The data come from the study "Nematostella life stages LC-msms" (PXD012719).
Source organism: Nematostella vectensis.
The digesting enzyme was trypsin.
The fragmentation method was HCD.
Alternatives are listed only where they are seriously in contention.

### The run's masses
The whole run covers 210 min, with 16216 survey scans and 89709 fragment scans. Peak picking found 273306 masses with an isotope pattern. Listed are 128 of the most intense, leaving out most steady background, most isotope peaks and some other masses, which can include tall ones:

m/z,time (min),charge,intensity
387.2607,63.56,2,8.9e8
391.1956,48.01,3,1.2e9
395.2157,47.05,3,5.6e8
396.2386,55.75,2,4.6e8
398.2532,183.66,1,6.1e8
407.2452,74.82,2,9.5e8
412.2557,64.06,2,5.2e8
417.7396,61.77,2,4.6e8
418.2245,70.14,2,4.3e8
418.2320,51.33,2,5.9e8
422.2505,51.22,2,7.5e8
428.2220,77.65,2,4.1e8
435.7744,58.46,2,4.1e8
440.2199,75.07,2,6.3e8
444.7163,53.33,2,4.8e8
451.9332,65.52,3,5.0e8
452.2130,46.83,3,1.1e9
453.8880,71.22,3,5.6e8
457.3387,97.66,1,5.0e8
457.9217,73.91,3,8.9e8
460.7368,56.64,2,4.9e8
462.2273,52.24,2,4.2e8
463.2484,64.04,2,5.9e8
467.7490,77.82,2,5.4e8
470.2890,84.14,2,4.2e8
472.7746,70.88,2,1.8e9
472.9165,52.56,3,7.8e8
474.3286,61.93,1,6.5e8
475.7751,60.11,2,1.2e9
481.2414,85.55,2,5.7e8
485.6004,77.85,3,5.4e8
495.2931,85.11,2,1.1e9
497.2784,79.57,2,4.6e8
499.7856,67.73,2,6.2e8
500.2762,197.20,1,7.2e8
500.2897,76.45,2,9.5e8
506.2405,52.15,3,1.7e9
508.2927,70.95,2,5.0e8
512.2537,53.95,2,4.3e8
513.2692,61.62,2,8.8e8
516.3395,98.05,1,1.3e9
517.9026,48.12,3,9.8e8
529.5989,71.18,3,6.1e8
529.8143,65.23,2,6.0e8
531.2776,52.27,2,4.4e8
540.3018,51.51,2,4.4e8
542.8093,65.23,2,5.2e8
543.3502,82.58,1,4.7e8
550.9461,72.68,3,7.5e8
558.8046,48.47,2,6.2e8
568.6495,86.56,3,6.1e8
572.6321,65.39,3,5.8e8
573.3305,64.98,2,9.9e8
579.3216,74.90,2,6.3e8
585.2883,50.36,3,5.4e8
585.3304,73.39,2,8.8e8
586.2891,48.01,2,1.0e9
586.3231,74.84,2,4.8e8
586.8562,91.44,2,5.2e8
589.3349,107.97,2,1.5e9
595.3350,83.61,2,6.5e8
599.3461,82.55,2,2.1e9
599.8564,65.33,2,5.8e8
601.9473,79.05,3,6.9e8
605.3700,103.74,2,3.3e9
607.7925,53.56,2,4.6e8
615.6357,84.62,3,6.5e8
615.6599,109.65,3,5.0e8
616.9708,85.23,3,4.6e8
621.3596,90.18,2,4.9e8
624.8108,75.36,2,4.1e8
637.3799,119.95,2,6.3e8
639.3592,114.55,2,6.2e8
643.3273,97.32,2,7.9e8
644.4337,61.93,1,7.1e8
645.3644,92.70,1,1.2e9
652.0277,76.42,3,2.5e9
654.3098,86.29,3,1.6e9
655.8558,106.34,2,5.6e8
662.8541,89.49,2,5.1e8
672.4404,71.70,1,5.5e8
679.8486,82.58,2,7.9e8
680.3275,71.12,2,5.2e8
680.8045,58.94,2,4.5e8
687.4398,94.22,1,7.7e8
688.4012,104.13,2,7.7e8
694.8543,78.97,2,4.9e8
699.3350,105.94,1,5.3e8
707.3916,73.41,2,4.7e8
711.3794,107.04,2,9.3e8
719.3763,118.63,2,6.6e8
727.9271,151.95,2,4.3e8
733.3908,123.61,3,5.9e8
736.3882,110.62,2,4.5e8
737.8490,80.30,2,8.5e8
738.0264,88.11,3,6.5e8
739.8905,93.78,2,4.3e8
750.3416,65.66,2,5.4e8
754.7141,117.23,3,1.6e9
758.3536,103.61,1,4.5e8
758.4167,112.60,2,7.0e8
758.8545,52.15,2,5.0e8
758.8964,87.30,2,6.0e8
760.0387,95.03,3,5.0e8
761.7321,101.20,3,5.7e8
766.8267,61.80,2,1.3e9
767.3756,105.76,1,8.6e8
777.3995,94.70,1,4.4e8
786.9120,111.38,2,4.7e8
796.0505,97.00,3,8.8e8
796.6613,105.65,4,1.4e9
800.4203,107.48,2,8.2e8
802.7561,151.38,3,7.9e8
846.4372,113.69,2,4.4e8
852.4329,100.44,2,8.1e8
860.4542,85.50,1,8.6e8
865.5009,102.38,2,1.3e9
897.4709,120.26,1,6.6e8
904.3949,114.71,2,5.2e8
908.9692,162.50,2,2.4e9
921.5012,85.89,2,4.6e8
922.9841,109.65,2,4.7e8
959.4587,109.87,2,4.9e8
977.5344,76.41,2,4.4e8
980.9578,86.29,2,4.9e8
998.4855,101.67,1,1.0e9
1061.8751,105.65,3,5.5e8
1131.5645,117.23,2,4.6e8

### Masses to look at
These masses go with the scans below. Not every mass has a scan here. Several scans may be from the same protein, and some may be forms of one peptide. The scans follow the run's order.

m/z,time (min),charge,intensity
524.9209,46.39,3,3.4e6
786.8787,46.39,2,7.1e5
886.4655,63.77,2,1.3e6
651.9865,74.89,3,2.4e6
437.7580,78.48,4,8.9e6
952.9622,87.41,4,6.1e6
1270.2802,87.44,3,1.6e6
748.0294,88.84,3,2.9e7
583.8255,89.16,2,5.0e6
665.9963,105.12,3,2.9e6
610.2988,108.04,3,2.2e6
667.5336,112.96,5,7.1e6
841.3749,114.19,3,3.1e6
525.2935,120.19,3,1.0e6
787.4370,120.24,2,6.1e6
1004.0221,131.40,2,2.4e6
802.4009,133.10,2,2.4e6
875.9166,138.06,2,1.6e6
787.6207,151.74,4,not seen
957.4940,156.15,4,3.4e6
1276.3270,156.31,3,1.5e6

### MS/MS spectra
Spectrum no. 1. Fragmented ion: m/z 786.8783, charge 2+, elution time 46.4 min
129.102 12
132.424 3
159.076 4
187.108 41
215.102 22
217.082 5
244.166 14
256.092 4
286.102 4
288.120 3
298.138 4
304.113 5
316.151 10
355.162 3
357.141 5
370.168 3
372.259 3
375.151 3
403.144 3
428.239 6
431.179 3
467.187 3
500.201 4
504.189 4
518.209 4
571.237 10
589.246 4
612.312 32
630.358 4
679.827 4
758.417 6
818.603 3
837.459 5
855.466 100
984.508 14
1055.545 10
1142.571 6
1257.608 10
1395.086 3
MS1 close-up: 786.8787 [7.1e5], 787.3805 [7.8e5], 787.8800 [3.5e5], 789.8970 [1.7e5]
Peak identities: [(244.166, "y2 +PK"), (372.259, "y3 +K"), (630.358, "y6 +SGN"), (758.417, "y8 +GA"), (855.466, "y9 +P"), (428.239, "y9^2"), (984.508, "y10 +E"), (1055.545, "y11 +A"), (1142.571, "y12 +S"), (1257.608, "y13 +D"), (679.827, "y14^2 +T"), (215.102, "b2 +DV"), (316.151, "b3 +T"), (431.179, "b4 +D"), (518.209, "b5 +S"), (589.246, "b6 +A"), (129.102, "y1-H2O"), (837.459, "y9-H2O"), (298.138, "b3-H2O"), (500.201, "b5-H2O"), (571.237, "b6-H2O"), (187.108, "a2"), (159.076, "int. SA"), (217.082, "int. TD"), (286.102, "int. TDS-H2O"), (288.120, "int. SAE"), (304.113, "int. TDS"), (355.162, "int. AEPG"), (375.151, "int. TDSA"), (403.144, "int. DSAE")]
Best candidate: DVTDSAEPGASGNKPK
Probability correct: 0.99
Protein: BTB domain-containing protein (NEMVEDRAFT_v1g167625, A7S880)

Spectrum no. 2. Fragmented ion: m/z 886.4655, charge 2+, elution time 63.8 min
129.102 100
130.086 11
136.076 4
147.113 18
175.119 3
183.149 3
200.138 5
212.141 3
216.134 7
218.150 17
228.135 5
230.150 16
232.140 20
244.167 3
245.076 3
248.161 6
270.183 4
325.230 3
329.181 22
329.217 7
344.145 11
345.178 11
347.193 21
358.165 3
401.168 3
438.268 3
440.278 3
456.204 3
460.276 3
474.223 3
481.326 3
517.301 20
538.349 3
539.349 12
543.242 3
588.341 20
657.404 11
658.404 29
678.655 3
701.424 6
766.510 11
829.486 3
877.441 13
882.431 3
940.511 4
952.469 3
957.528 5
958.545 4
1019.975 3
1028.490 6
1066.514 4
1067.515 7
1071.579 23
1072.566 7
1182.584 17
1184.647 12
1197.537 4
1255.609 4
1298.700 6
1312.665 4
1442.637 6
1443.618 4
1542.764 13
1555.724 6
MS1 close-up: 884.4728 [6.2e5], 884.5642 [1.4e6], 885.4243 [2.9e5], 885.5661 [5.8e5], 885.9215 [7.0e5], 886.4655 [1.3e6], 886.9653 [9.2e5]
Peak identities: [(147.113, "y1 +K"), (218.150, "y2 +A"), (347.193, "y3 +E"), (460.276, "y4 +I"), (517.301, "y5 +G"), (588.341, "y6 +A"), (701.424, "y7 +L"), (829.486, "y8 +Q"), (957.528, "y9 +Q"), (1071.579, "y10 +N"), (1184.647, "y11 +L"), (1298.700, "y12 +N"), (1542.764, "y14 +DE"), (230.150, "b2 +TK"), (345.178, "b3 +D"), (474.223, "b4 +E"), (1255.609, "b11"), (1312.665, "b12 +G"), (129.102, "y1-H2O"), (130.086, "y1-NH3"), (200.138, "y2-H2O"), (329.181, "y3-H2O"), (940.511, "y9-NH3"), (212.141, "b2-H2O"), (456.204, "b4-H2O"), (877.441, "prec-H2O^2"), (228.135, "int. NL"), (245.076, "int. DE")]
Best candidate: TKDENLNQQLAGIEAK
Probability correct: 0.99
Protein: Intraflagellar transport protein 81 homolog (NEMVEDRAFT_v1g174414, A7SUB4)

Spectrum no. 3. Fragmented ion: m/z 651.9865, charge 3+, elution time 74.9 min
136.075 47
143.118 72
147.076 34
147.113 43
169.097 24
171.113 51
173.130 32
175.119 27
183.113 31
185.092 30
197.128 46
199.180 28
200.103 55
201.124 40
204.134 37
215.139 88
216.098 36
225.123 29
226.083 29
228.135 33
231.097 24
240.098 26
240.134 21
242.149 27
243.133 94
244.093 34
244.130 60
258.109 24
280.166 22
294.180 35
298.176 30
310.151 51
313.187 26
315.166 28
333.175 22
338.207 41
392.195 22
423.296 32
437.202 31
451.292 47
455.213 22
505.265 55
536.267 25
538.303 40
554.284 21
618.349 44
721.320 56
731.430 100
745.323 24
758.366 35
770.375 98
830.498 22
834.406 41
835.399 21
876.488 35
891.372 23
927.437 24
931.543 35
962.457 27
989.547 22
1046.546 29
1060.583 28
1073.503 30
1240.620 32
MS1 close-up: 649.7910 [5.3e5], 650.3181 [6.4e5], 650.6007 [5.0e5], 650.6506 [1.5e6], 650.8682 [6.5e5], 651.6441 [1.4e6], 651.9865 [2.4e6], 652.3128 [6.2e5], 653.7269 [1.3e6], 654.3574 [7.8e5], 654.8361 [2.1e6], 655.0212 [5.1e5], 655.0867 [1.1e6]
Peak identities: [(147.113, "y1 +K"), (1046.546, "y9"), (1240.620, "y11 +GH"), (770.375, "y14^2 +PAM"), (927.437, "y17^2 +ANE"), (171.113, "b2 +VA"), (143.118, "a2")]
Best candidate: VANEPAMGHSDLDELNLK picked at isotope +1
Probability correct: 0.70
Other contenders: other (0.30)
Protein: Intraflagellar transport protein 81 homolog (NEMVEDRAFT_v1g174414, A7SUB4), if the peptide is right

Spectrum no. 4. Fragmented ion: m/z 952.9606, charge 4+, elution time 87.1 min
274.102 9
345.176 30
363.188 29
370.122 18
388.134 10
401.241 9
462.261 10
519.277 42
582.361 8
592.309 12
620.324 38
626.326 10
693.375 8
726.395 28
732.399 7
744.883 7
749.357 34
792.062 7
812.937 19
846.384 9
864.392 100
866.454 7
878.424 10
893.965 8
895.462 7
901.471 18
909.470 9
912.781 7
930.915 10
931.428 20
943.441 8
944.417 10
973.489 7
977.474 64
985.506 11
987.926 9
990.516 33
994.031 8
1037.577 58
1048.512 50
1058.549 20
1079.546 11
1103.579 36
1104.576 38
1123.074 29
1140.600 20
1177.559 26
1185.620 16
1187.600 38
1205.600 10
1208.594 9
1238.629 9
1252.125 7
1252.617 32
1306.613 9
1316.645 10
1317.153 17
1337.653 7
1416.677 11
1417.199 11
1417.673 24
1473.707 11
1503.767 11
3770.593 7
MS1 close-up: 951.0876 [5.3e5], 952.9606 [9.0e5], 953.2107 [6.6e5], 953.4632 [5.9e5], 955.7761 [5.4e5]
Peak identities: [(363.188, "y3 +ESK"), (462.261, "y4 +V"), (519.277, "y5 +G"), (620.324, "y6 +T"), (749.357, "y7 +E"), (864.392, "y8 +D"), (977.474, "y9 +I"), (1048.512, "y10 +A"), (1177.559, "y11 +E"), (1306.613, "y12 +E"), (726.395, "b7"), (1037.577, "b10 +PTI"), (994.031, "b19^2"), (1058.549, "b20^2 +E"), (1123.074, "b21^2 +E"), (1187.600, "b22^2 +E"), (792.062, "b22^3"), (1252.125, "b23^2 +E"), (1316.645, "b24^2 +E"), (1416.677, "b26^2 +EA"), (345.176, "y3-H2O"), (846.384, "y8-H2O"), (985.506, "b19-NH3^2"), (370.122, "int. EEE-H2O"), (388.134, "int. EEE"), (1317.153, "b24^2 iso1")]
Best candidate: FKAPNPAPTIPEAKPAVEQEEEEEEAIDETGVESK
Probability correct: 0.90
Protein: NAC-A/B domain-containing protein (NEMVEDRAFT_v1g240229, A7RRQ8)

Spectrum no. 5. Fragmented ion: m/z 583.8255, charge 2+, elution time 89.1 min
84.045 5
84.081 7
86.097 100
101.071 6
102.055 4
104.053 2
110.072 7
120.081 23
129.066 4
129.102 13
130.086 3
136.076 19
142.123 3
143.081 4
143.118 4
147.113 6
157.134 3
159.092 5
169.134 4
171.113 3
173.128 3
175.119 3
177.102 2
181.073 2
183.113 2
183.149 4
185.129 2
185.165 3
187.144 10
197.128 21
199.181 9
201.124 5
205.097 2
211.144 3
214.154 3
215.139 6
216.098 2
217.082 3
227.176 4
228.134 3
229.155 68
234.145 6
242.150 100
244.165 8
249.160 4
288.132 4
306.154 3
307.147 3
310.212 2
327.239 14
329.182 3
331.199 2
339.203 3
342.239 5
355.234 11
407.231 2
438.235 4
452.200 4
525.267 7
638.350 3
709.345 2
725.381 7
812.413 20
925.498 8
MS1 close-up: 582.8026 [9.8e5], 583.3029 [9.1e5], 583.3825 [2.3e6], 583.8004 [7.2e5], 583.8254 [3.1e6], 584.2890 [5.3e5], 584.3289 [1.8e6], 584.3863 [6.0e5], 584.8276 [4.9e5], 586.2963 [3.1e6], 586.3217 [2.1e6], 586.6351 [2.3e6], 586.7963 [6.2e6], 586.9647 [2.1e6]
Peak identities: [(147.113, "y1 +K"), (234.145, "y2 +S"), (438.235, "y4 +GF"), (525.267, "y5 +S"), (638.350, "y6 +I"), (725.381, "y7 +S"), (812.413, "y8 +S"), (925.498, "y9 +L"), (129.066, "b2 +GA"), (242.150, "b3 +L"), (355.234, "b4 +L"), (129.102, "y1-H2O"), (130.086, "y1-NH3"), (101.071, "a2"), (214.154, "a3"), (327.239, "a4"), (157.134, "int. AL-CO"), (173.128, "int. LS-CO"), (177.102, "int. GF-CO"), (183.113, "int. LS-H2O"), (185.129, "int. AL"), (199.181, "int. LL-CO"), (201.124, "int. LS"), (205.097, "int. GF"), (227.176, "int. LL"), (84.081, "K-NH3 immonium"), (86.097, "L/I immonium"), (120.081, "F immonium")]
Best candidate: GALLSSISGFSK
Probability correct: 0.99
Protein: PX domain-containing protein kinase-like protein (NEMVEDRAFT_v1g228135, A7RJF7)

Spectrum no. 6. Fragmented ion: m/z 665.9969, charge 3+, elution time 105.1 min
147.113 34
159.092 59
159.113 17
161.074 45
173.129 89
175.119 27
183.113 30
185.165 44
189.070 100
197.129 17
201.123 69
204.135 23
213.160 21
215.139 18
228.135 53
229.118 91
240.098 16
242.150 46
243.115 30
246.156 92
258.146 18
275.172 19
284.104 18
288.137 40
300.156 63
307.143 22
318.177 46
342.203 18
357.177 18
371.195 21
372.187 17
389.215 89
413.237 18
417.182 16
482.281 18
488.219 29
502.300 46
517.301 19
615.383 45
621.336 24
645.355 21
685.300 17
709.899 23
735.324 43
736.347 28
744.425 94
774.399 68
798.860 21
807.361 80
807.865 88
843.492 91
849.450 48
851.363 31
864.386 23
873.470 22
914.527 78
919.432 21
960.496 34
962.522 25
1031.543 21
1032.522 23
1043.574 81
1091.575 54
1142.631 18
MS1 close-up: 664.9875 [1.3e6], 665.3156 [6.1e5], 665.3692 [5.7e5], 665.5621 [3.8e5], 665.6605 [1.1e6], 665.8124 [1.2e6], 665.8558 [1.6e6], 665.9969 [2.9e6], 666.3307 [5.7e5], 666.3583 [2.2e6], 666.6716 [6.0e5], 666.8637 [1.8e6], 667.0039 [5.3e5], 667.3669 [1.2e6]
Peak identities: [(147.113, "y1 +K"), (275.172, "y2 +Q"), (517.301, "y4 +EL"), (645.355, "y5 +Q"), (774.399, "y6 +E"), (873.470, "y7 +V"), (960.496, "y8 +S"), (1031.543, "y9 +A"), (851.363, "b7"), (258.146, "y2-NH3"), (417.182, "b7-H2O^2")]
Best candidate: FKEAMDELASVEQELQK picked at isotope +1
Probability correct: 0.90
Protein: Intraflagellar transport protein 81 homolog (NEMVEDRAFT_v1g174414, A7SUB4)

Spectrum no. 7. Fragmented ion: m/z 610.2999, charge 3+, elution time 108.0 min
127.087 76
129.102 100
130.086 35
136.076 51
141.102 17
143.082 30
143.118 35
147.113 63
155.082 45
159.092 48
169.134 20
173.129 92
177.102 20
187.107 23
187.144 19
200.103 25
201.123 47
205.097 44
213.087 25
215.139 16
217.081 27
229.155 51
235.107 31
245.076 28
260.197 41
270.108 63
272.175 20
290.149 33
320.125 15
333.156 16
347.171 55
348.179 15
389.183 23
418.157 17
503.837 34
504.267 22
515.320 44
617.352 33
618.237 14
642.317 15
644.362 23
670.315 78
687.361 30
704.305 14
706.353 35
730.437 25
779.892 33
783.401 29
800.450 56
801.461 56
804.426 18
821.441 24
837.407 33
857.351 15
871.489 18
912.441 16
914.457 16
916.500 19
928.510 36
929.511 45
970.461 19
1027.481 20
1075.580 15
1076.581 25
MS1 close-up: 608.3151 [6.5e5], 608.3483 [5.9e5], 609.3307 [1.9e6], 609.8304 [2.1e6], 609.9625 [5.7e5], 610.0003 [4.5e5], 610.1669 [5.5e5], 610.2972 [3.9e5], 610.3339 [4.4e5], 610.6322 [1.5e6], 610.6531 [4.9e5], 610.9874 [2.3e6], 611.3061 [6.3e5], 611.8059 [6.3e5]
Peak identities: [(147.113, "y1 +K"), (260.197, "y2 +L"), (821.441, "y7"), (706.353, "y12^2"), (779.892, "y13^2 +F"), (837.407, "y14^2 +D"), (155.082, "b2 +GP"), (270.108, "b3 +D"), (129.102, "y1-H2O"), (130.086, "y1-NH3"), (127.087, "a2"), (320.125, "int. DFG")]
Best candidate: GPDFGFEEKDFEAVLK picked at isotope +1
Probability correct: 0.90
Protein: PX domain-containing protein kinase-like protein (NEMVEDRAFT_v1g228135, A7RJF7)

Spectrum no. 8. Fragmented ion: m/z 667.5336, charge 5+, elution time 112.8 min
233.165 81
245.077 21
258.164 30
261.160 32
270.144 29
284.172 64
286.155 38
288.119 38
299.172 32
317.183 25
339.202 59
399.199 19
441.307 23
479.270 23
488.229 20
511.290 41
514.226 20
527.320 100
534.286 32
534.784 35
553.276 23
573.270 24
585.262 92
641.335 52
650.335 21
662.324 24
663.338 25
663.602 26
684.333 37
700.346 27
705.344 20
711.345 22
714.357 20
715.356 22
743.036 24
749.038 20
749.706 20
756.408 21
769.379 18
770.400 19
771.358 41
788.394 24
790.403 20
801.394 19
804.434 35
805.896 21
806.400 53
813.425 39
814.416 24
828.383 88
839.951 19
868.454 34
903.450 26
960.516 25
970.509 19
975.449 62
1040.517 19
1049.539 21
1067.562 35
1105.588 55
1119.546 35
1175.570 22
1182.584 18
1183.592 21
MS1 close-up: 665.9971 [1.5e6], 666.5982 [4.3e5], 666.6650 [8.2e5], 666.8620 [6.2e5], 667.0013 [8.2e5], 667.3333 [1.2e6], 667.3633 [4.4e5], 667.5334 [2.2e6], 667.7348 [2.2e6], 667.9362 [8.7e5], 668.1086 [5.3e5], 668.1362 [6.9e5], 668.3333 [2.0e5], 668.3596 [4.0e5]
Peak identities: [(284.172, "y2 +HK"), (399.199, "y3 +D"), (514.226, "y4 +D"), (585.262, "y5 +A"), (684.333, "y6 +V"), (771.358, "y7 +S"), (828.383, "y8 +G"), (975.449, "y9 +F"), (488.229, "y9^2"), (1175.570, "y11 +SL"), (261.160, "b2 +IF"), (714.357, "b7"), (813.425, "b8 +V"), (749.038, "b20^3"), (233.165, "a2"), (715.356, "b7 iso1")]
Best candidate: IFTGHSAVVEDVSWHLLHESLFGSVADDHK picked at isotope +1
Probability correct: 0.90
Protein: Histone-binding protein RBBP4-like N-terminal domain-containing protein (NEMVEDRAFT_v1g165676, A7S2K4)

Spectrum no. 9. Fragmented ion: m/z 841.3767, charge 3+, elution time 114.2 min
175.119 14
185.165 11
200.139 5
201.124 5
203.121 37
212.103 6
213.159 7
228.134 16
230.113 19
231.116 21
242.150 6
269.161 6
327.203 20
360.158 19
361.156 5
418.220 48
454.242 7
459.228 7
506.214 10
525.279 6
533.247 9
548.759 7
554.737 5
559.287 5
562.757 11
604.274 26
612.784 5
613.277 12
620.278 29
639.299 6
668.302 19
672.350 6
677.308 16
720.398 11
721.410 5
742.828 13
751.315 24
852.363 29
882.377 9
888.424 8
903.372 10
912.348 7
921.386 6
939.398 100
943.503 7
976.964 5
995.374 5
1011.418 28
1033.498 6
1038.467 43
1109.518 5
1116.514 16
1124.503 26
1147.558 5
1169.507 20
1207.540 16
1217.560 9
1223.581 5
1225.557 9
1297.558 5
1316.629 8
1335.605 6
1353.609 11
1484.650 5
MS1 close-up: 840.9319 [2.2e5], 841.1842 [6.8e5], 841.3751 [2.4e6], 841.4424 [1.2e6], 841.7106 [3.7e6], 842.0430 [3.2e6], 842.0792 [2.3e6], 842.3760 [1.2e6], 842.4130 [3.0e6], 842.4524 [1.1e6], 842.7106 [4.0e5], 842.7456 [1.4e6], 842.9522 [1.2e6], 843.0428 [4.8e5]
Peak identities: [(175.119, "y1 +R"), (418.220, "y3 +GW"), (533.247, "y4 +D"), (620.278, "y5 +S"), (751.315, "y6 +M"), (852.363, "y7 +T"), (939.398, "y8 +S"), (1038.467, "y9 +V"), (1169.507, "y10 +M"), (1297.558, "y11 +Q"), (213.159, "b2 +VL"), (882.377, "b7"), (1011.418, "b8 +E"), (506.214, "b8^2"), (1124.503, "b9 +L"), (562.757, "b9^2"), (1225.557, "b10 +T"), (613.277, "b10^2"), (1353.609, "b11 +Q"), (677.308, "b11^2"), (1484.650, "b12 +M"), (742.828, "b12^2"), (921.386, "y8-H2O"), (1207.540, "b10-H2O"), (604.274, "b10-H2O^2"), (1335.605, "b11-H2O"), (668.302, "b11-H2O^2"), (185.165, "a2"), (203.121, "int. MV-CO"), (212.103, "int. TQ-H2O"), (230.113, "int. TQ"), (231.116, "int. MV"), (242.150, "int. LQ"), (361.156, "int. TQM")]
Best candidate: VLQC(+57.02)HEDELTQMVSTMSDGWR
Probability correct: 0.99
Protein: BTB domain-containing protein (NEMVEDRAFT_v1g167625, A7S880)

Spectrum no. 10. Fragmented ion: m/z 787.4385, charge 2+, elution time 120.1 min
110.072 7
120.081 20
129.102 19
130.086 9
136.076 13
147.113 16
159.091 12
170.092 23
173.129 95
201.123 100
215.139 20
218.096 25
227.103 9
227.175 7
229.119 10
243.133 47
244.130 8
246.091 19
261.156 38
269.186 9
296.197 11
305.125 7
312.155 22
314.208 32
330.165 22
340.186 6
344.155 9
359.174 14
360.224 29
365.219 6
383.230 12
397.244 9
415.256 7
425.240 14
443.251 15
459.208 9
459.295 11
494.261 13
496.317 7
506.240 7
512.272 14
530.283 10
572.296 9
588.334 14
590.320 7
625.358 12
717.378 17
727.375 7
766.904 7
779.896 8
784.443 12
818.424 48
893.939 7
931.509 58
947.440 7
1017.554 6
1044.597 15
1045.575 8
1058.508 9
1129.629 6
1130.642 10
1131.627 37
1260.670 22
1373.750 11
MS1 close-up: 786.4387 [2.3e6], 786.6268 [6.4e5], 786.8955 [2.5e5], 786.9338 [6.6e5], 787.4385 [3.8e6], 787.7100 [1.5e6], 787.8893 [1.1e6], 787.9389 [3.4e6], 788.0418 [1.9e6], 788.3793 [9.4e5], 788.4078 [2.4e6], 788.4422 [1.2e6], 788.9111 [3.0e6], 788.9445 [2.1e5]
Peak identities: [(147.113, "y1 +K"), (261.156, "y2 +N"), (360.224, "y3 +V"), (459.295, "y4 +V"), (588.334, "y5 +E"), (717.378, "y6 +E"), (818.424, "y7 +T"), (931.509, "y8 +L"), (1044.597, "y9 +I"), (1131.627, "y10 +S"), (1260.670, "y11 +E"), (1373.750, "y12 +L"), (201.123, "b2 +SI"), (314.208, "b3 +L"), (443.251, "b4 +E"), (530.283, "b5 +S"), (129.102, "y1-H2O"), (130.086, "y1-NH3"), (244.130, "y2-NH3"), (296.197, "b3-H2O"), (425.240, "b4-H2O"), (512.272, "b5-H2O"), (625.358, "b6-H2O"), (173.129, "a2"), (415.256, "a4"), (215.139, "int. LT"), (227.175, "int. IL"), (229.119, "int. EV"), (243.133, "int. LE"), (312.155, "int. LES-H2O"), (330.165, "int. LES"), (459.208, "int. TEEV")]
Best candidate: SILESILTEEVVNK
Probability correct: 0.99
Protein: PX domain-containing protein kinase-like protein (NEMVEDRAFT_v1g228135, A7RJF7)

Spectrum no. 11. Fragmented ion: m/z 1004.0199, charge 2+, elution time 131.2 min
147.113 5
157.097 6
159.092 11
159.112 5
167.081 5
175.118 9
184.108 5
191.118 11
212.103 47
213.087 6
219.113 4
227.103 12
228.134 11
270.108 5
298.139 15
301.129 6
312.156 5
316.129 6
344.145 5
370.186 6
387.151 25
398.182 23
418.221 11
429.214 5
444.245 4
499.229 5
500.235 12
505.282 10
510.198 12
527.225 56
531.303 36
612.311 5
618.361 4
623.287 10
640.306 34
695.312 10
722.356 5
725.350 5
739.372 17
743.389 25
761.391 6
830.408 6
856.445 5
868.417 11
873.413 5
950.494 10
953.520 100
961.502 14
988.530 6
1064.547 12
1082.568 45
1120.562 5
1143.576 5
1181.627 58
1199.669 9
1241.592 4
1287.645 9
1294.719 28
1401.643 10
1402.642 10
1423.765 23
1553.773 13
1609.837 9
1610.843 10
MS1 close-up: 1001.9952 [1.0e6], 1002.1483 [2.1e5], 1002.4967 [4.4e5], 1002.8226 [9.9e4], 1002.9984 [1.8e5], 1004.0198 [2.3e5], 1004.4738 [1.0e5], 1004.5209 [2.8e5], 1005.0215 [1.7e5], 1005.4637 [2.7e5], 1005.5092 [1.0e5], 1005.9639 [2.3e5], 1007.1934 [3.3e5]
Peak identities: [(175.118, "y1 +R"), (418.221, "y3 +GW"), (531.303, "y4 +I"), (743.389, "y6 +PD"), (953.520, "y8 +PL"), (1082.568, "y9 +E"), (1181.627, "y10 +V"), (1294.719, "y11 +I"), (1423.765, "y12 +E"), (1609.837, "y13 +W"), (1064.547, "y9-H2O"), (695.312, "b6-H2O"), (159.112, "a2"), (184.108, "int. PN-CO"), (212.103, "int. PN"), (213.087, "int. PD"), (227.103, "int. EP"), (301.129, "int. NW"), (316.129, "int. WE"), (398.182, "int. PNW"), (429.214, "int. WEI"), (527.225, "int. PNWE"), (640.306, "int. PNWEI"), (159.092, "W immonium"), (1610.843, "y13 iso1")]
Best candidate: SVPNWEIVEPLPDIGWR
Probability correct: 0.99
Protein: PX domain-containing protein kinase-like protein (NEMVEDRAFT_v1g228135, A7RJF7)

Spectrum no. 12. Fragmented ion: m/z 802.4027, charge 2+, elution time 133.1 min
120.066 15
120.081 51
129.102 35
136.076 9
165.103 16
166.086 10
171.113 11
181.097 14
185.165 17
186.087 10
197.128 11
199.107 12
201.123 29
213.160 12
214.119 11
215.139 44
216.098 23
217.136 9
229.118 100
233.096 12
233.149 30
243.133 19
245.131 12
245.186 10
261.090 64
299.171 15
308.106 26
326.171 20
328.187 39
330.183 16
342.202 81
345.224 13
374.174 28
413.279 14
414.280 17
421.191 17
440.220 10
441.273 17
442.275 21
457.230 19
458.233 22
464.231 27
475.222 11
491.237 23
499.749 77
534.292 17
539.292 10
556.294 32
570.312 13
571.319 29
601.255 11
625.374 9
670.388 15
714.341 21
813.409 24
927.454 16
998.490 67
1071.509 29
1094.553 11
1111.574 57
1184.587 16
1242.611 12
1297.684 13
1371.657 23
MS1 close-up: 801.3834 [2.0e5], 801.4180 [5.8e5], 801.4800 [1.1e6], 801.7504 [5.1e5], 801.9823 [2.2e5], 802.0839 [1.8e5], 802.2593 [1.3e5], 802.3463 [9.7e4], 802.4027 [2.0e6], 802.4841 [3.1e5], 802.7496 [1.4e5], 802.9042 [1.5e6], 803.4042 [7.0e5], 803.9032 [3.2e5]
Peak identities: [(120.066, "y1 +T"), (233.149, "y2 +L"), (601.255, "b5"), (714.341, "b6 +I"), (813.409, "b7 +V"), (927.454, "b8 +N"), (464.231, "b8^2"), (998.490, "b9 +A"), (499.749, "b9^2"), (1111.574, "b10 +I"), (556.294, "b10^2"), (1242.611, "b11 +M"), (1371.657, "b12 +E"), (215.139, "y2-H2O"), (475.222, "y4-H2O"), (491.237, "b9-NH3^2"), (1094.553, "b10-NH3"), (299.171, "int. NAI"), (328.187, "int. DIV"), (374.174, "int. IME")]
Best candidate: KNENDIVNAIMELT
Probability correct: 0.99
Protein: NAC-A/B domain-containing protein (NEMVEDRAFT_v1g240229, A7RRQ8)

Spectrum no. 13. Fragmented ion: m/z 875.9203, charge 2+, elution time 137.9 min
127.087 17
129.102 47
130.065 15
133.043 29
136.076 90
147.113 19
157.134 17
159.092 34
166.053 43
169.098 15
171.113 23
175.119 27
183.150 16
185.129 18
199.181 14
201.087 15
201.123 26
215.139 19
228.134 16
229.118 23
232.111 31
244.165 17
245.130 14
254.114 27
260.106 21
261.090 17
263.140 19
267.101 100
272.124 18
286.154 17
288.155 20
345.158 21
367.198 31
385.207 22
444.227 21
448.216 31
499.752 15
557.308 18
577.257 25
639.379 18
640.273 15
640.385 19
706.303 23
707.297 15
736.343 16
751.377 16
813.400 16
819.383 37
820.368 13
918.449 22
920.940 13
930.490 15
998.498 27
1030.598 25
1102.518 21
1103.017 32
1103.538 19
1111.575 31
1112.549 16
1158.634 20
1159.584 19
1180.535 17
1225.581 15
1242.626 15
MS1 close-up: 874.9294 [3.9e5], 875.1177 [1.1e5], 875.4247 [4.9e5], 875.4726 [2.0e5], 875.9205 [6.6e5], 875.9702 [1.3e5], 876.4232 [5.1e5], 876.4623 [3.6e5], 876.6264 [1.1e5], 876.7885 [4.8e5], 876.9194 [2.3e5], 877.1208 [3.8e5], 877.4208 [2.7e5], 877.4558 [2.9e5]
Relative to scan 12, the neutral mass is about 147.04 Da heavier. Recurring here: scan 12's b7, b9, b9^2, b10 and b11. Moved by the same mass: scan 12's y1 to 267.101 (y2 here).
Peak identities: [(166.053, "y1 +M(+15.99)"), (267.101, "y2 +T"), (640.273, "y5 +MEL"), (813.400, "b7"), (998.498, "b9 +NA"), (499.752, "b9^2"), (1111.575, "b10 +I"), (1242.626, "b11 +M"), (1225.581, "b11-NH3")]
Best candidate: KNENDIVNAIMELTM(+15.99)
Probability correct: 0.90
Protein: NAC-A/B domain-containing protein (NEMVEDRAFT_v1g240229, A7RRQ8)
Apparently also in the isolation window: C(+57.02)VQELDVPHFHHELVYEAIMMVLEEGSER/4 at m/z 874.91, with y1 175.119, b2 260.106, y4 448.216, y5 577.257, y6 706.303, y7 819.383, y10 1180.535

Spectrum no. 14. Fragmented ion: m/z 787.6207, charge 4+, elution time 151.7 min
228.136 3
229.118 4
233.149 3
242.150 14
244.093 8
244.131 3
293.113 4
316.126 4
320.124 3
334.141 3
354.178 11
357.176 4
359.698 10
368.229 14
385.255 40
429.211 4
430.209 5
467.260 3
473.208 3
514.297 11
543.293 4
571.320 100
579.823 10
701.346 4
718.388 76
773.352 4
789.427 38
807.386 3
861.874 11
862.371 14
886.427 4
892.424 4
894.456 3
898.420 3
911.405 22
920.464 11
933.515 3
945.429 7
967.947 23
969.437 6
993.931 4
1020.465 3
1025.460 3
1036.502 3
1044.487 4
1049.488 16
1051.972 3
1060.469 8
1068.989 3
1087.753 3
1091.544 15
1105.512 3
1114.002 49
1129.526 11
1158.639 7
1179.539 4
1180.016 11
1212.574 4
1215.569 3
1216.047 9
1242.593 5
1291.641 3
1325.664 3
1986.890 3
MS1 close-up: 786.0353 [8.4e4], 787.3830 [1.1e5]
Peak identities: [(385.255, "y3 +PLR"), (514.297, "y4 +E"), (571.320, "y5 +G"), (718.388, "y6 +F"), (359.698, "y6^2"), (789.427, "y7 +A"), (920.464, "y8 +M"), (1212.574, "y10 +YE"), (1325.664, "y11 +L"), (242.150, "b2 +IQ"), (357.176, "b3 +D"), (701.346, "b6 +KES"), (473.208, "b8^2 +ED"), (1044.487, "b9 +V"), (861.874, "b14^2"), (911.405, "b15^2 +V"), (967.947, "b16^2 +L"), (1114.002, "b18^2 +YE"), (368.229, "y3-NH3"), (467.260, "b4-H2O"), (1049.488, "prec^3"), (244.093, "int. QD"), (244.131, "int. DK"), (293.113, "int. YE"), (316.126, "int. FGE-H2O"), (334.141, "int. FGE"), (862.371, "b14^2 iso1")]
Best candidate: IQDKESEDVYC(+57.02)FAHVLYEMAFGEPLR picked at isotope +1
Probability correct: 0.99
Protein: PX domain-containing protein kinase-like protein (NEMVEDRAFT_v1g228135, A7RJF7)

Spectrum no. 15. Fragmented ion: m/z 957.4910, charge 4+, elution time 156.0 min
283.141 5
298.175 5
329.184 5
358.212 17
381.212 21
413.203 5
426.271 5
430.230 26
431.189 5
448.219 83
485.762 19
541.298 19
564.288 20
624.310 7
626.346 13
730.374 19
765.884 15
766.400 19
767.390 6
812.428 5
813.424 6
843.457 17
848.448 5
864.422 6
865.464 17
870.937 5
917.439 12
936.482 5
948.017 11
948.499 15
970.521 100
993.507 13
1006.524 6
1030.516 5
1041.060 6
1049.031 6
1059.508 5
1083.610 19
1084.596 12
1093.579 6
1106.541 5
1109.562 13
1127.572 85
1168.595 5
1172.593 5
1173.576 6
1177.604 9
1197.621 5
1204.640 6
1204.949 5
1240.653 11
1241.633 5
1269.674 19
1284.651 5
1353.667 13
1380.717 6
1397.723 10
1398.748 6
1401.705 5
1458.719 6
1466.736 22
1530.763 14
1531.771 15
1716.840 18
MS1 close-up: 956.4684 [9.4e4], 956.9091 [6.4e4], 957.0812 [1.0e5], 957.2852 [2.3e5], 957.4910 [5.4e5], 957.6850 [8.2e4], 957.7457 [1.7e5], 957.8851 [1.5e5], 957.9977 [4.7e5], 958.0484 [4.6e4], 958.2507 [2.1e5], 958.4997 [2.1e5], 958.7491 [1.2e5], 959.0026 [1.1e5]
Peak identities: [(430.230, "y4"), (970.521, "y9"), (485.762, "y9^2"), (1083.610, "y10 +L"), (1269.674, "y11 +W"), (1397.723, "y12 +Q"), (948.017, "y17^2"), (1041.060, "y18^2 +W"), (1197.621, "y21^2 +ALE"), (413.203, "y4-NH3"), (541.298, "y5-NH3"), (626.346, "y11-H2O^2"), (1380.717, "y12-NH3"), (1106.541, "b19-H2O^2"), (298.175, "int. PSL"), (329.184, "int. TVQ"), (358.212, "int. PFL"), (426.271, "int. VTKP")]
Best candidate: N(+0.98)TPFLYDLVMTHALEWPSLTVQWLPDVTKPEGK
Probability correct: 0.65
Other contenders: NTPFLYDLVMTHALEWPSLTVQWLPDVTKPEGK picked at isotope +1 (0.20)
Protein: Histone-binding protein RBBP4-like N-terminal domain-containing protein (NEMVEDRAFT_v1g165676, A7S2K4)

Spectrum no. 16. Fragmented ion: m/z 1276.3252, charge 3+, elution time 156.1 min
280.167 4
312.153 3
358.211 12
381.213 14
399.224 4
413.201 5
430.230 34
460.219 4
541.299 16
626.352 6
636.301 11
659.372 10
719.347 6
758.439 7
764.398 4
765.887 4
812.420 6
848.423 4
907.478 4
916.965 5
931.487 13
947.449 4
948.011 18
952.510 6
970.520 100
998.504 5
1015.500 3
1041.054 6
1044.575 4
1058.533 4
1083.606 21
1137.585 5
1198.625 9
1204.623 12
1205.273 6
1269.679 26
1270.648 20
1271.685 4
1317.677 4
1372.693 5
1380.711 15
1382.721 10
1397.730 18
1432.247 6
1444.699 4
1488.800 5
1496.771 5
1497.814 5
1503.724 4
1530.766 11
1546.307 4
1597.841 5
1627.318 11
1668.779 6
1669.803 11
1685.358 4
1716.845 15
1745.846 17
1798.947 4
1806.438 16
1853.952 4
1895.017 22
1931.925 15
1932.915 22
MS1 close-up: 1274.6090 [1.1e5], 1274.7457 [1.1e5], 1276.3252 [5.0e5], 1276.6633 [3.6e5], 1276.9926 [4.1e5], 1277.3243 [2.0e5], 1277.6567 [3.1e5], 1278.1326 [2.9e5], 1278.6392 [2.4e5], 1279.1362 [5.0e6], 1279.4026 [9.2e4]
Peak identities: [(430.230, "y4"), (659.372, "y6 +TK"), (758.439, "y7 +V"), (970.520, "y9 +PD"), (1083.606, "y10 +L"), (1269.679, "y11 +W"), (1397.730, "y12 +Q"), (1597.841, "y14 +TV"), (1895.017, "y17 +PSL"), (948.011, "y17^2"), (1041.054, "y18^2 +W"), (1627.318, "y28^2"), (460.219, "b4"), (1503.724, "b13"), (1745.846, "b15 +LE"), (1931.925, "b16 +W"), (413.201, "y4-NH3"), (541.299, "y5-NH3"), (952.510, "y9-H2O"), (1380.711, "y12-NH3"), (719.347, "b6-NH3"), (947.449, "b8-NH3"), (1270.648, "b22-NH3^2"), (312.153, "int. PDV"), (358.211, "int. PFL"), (399.224, "int. PSLT"), (626.352, "int. PSLTVQ"), (636.301, "int. PFLYD"), (1932.915, "b16 iso1")]
Best candidate: NTPFLYDLVMTHALEWPSLTVQWLPDVTKPEGK picked at isotope +1
Probability correct: 0.90
Protein: Histone-binding protein RBBP4-like N-terminal domain-containing protein (NEMVEDRAFT_v1g165676, A7S2K4)

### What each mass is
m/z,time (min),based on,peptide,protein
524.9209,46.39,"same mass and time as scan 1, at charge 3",DVTDSAEPGASGNKPK,BTB domain-containing protein (A7S880)
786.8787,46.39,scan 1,DVTDSAEPGASGNKPK,BTB domain-containing protein (A7S880)
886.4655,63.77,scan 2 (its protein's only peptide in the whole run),TKDENLNQQLAGIEAK,Intraflagellar transport protein 81 homolog (A7SUB4) (rests on one peptide)
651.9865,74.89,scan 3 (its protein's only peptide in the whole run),VANEPAMGHSDLDELNLK picked at isotope +1 (uncertain),"Intraflagellar transport protein 81 homolog (A7SUB4), if the peptide is right (rests on one peptide)"
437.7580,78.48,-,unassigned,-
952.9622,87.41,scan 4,FKAPNPAPTIPEAKPAVEQEEEEEEAIDETGVESK,NAC-A/B domain-containing protein (A7RRQ8)
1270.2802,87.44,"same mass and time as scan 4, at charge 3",FKAPNPAPTIPEAKPAVEQEEEEEEAIDETGVESK,NAC-A/B domain-containing protein (A7RRQ8)
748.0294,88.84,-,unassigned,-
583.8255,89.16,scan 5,GALLSSISGFSK,PX domain-containing protein kinase-like protein (A7RJF7)
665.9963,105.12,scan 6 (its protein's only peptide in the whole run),FKEAMDELASVEQELQK picked at isotope +1,Intraflagellar transport protein 81 homolog (A7SUB4) (rests on one peptide)
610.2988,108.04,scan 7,GPDFGFEEKDFEAVLK picked at isotope +1,PX domain-containing protein kinase-like protein (A7RJF7)
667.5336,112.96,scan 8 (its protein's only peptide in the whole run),IFTGHSAVVEDVSWHLLHESLFGSVADDHK picked at isotope +1,Histone-binding protein RBBP4-like N-terminal domain-containing protein (A7S2K4) (rests on one peptide)
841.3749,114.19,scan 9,VLQC(+57.02)HEDELTQMVSTMSDGWR,BTB domain-containing protein (A7S880)
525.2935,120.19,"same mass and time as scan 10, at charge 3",SILESILTEEVVNK,PX domain-containing protein kinase-like protein (A7RJF7)
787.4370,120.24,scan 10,SILESILTEEVVNK,PX domain-containing protein kinase-like protein (A7RJF7)
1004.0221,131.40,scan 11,SVPNWEIVEPLPDIGWR,PX domain-containing protein kinase-like protein (A7RJF7)
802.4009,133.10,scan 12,KNENDIVNAIMELT,NAC-A/B domain-containing protein (A7RRQ8)
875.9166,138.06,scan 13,KNENDIVNAIMELTM(+15.99),NAC-A/B domain-containing protein (A7RRQ8)
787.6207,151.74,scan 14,IQDKESEDVYC(+57.02)FAHVLYEMAFGEPLR picked at isotope +1,PX domain-containing protein kinase-like protein (A7RJF7)
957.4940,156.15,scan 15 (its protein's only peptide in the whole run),N(+0.98)TPFLYDLVMTHALEWPSLTVQWLPDVTKPEGK (uncertain),Histone-binding protein RBBP4-like N-terminal domain-containing protein (A7S2K4) (rests on one peptide)
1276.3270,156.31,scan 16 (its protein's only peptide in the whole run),NTPFLYDLVMTHALEWPSLTVQWLPDVTKPEGK picked at isotope +1,Histone-binding protein RBBP4-like N-terminal domain-containing protein (A7S2K4) (rests on one peptide)

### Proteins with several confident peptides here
- Scans 1 and 9: 2 peptides of BTB domain-containing protein (NEMVEDRAFT_v1g167625, A7S880). These scans cover residues 129-149 and 177-192 of its 208 residues.
- Scans 2 and 6: 2 peptides of Intraflagellar transport protein 81 homolog (NEMVEDRAFT_v1g174414, A7SUB4). These scans cover residues 362-378 and 437-452 of its 676 residues. Scan 3 may belong here too.
- Scans 4, 12 and 13: 3 peptides of NAC-A/B domain-containing protein (NEMVEDRAFT_v1g240229, A7RRQ8). These scans cover residues 133-167 and 189-203 of its 203 residues.
- Scans 5, 7, 10, 11 and 14: 5 peptides of PX domain-containing protein kinase-like protein (NEMVEDRAFT_v1g228135, A7RJF7). These scans cover residues 138-154, 182-197, 325-350, 367-380 and 496-507 of its 523 residues.
- Scans 8, 15 and 16: 2 peptides of Histone-binding protein RBBP4-like N-terminal domain-containing protein (NEMVEDRAFT_v1g165676, A7S2K4). These scans cover residues 12-44 and 208-237 of its 413 residues.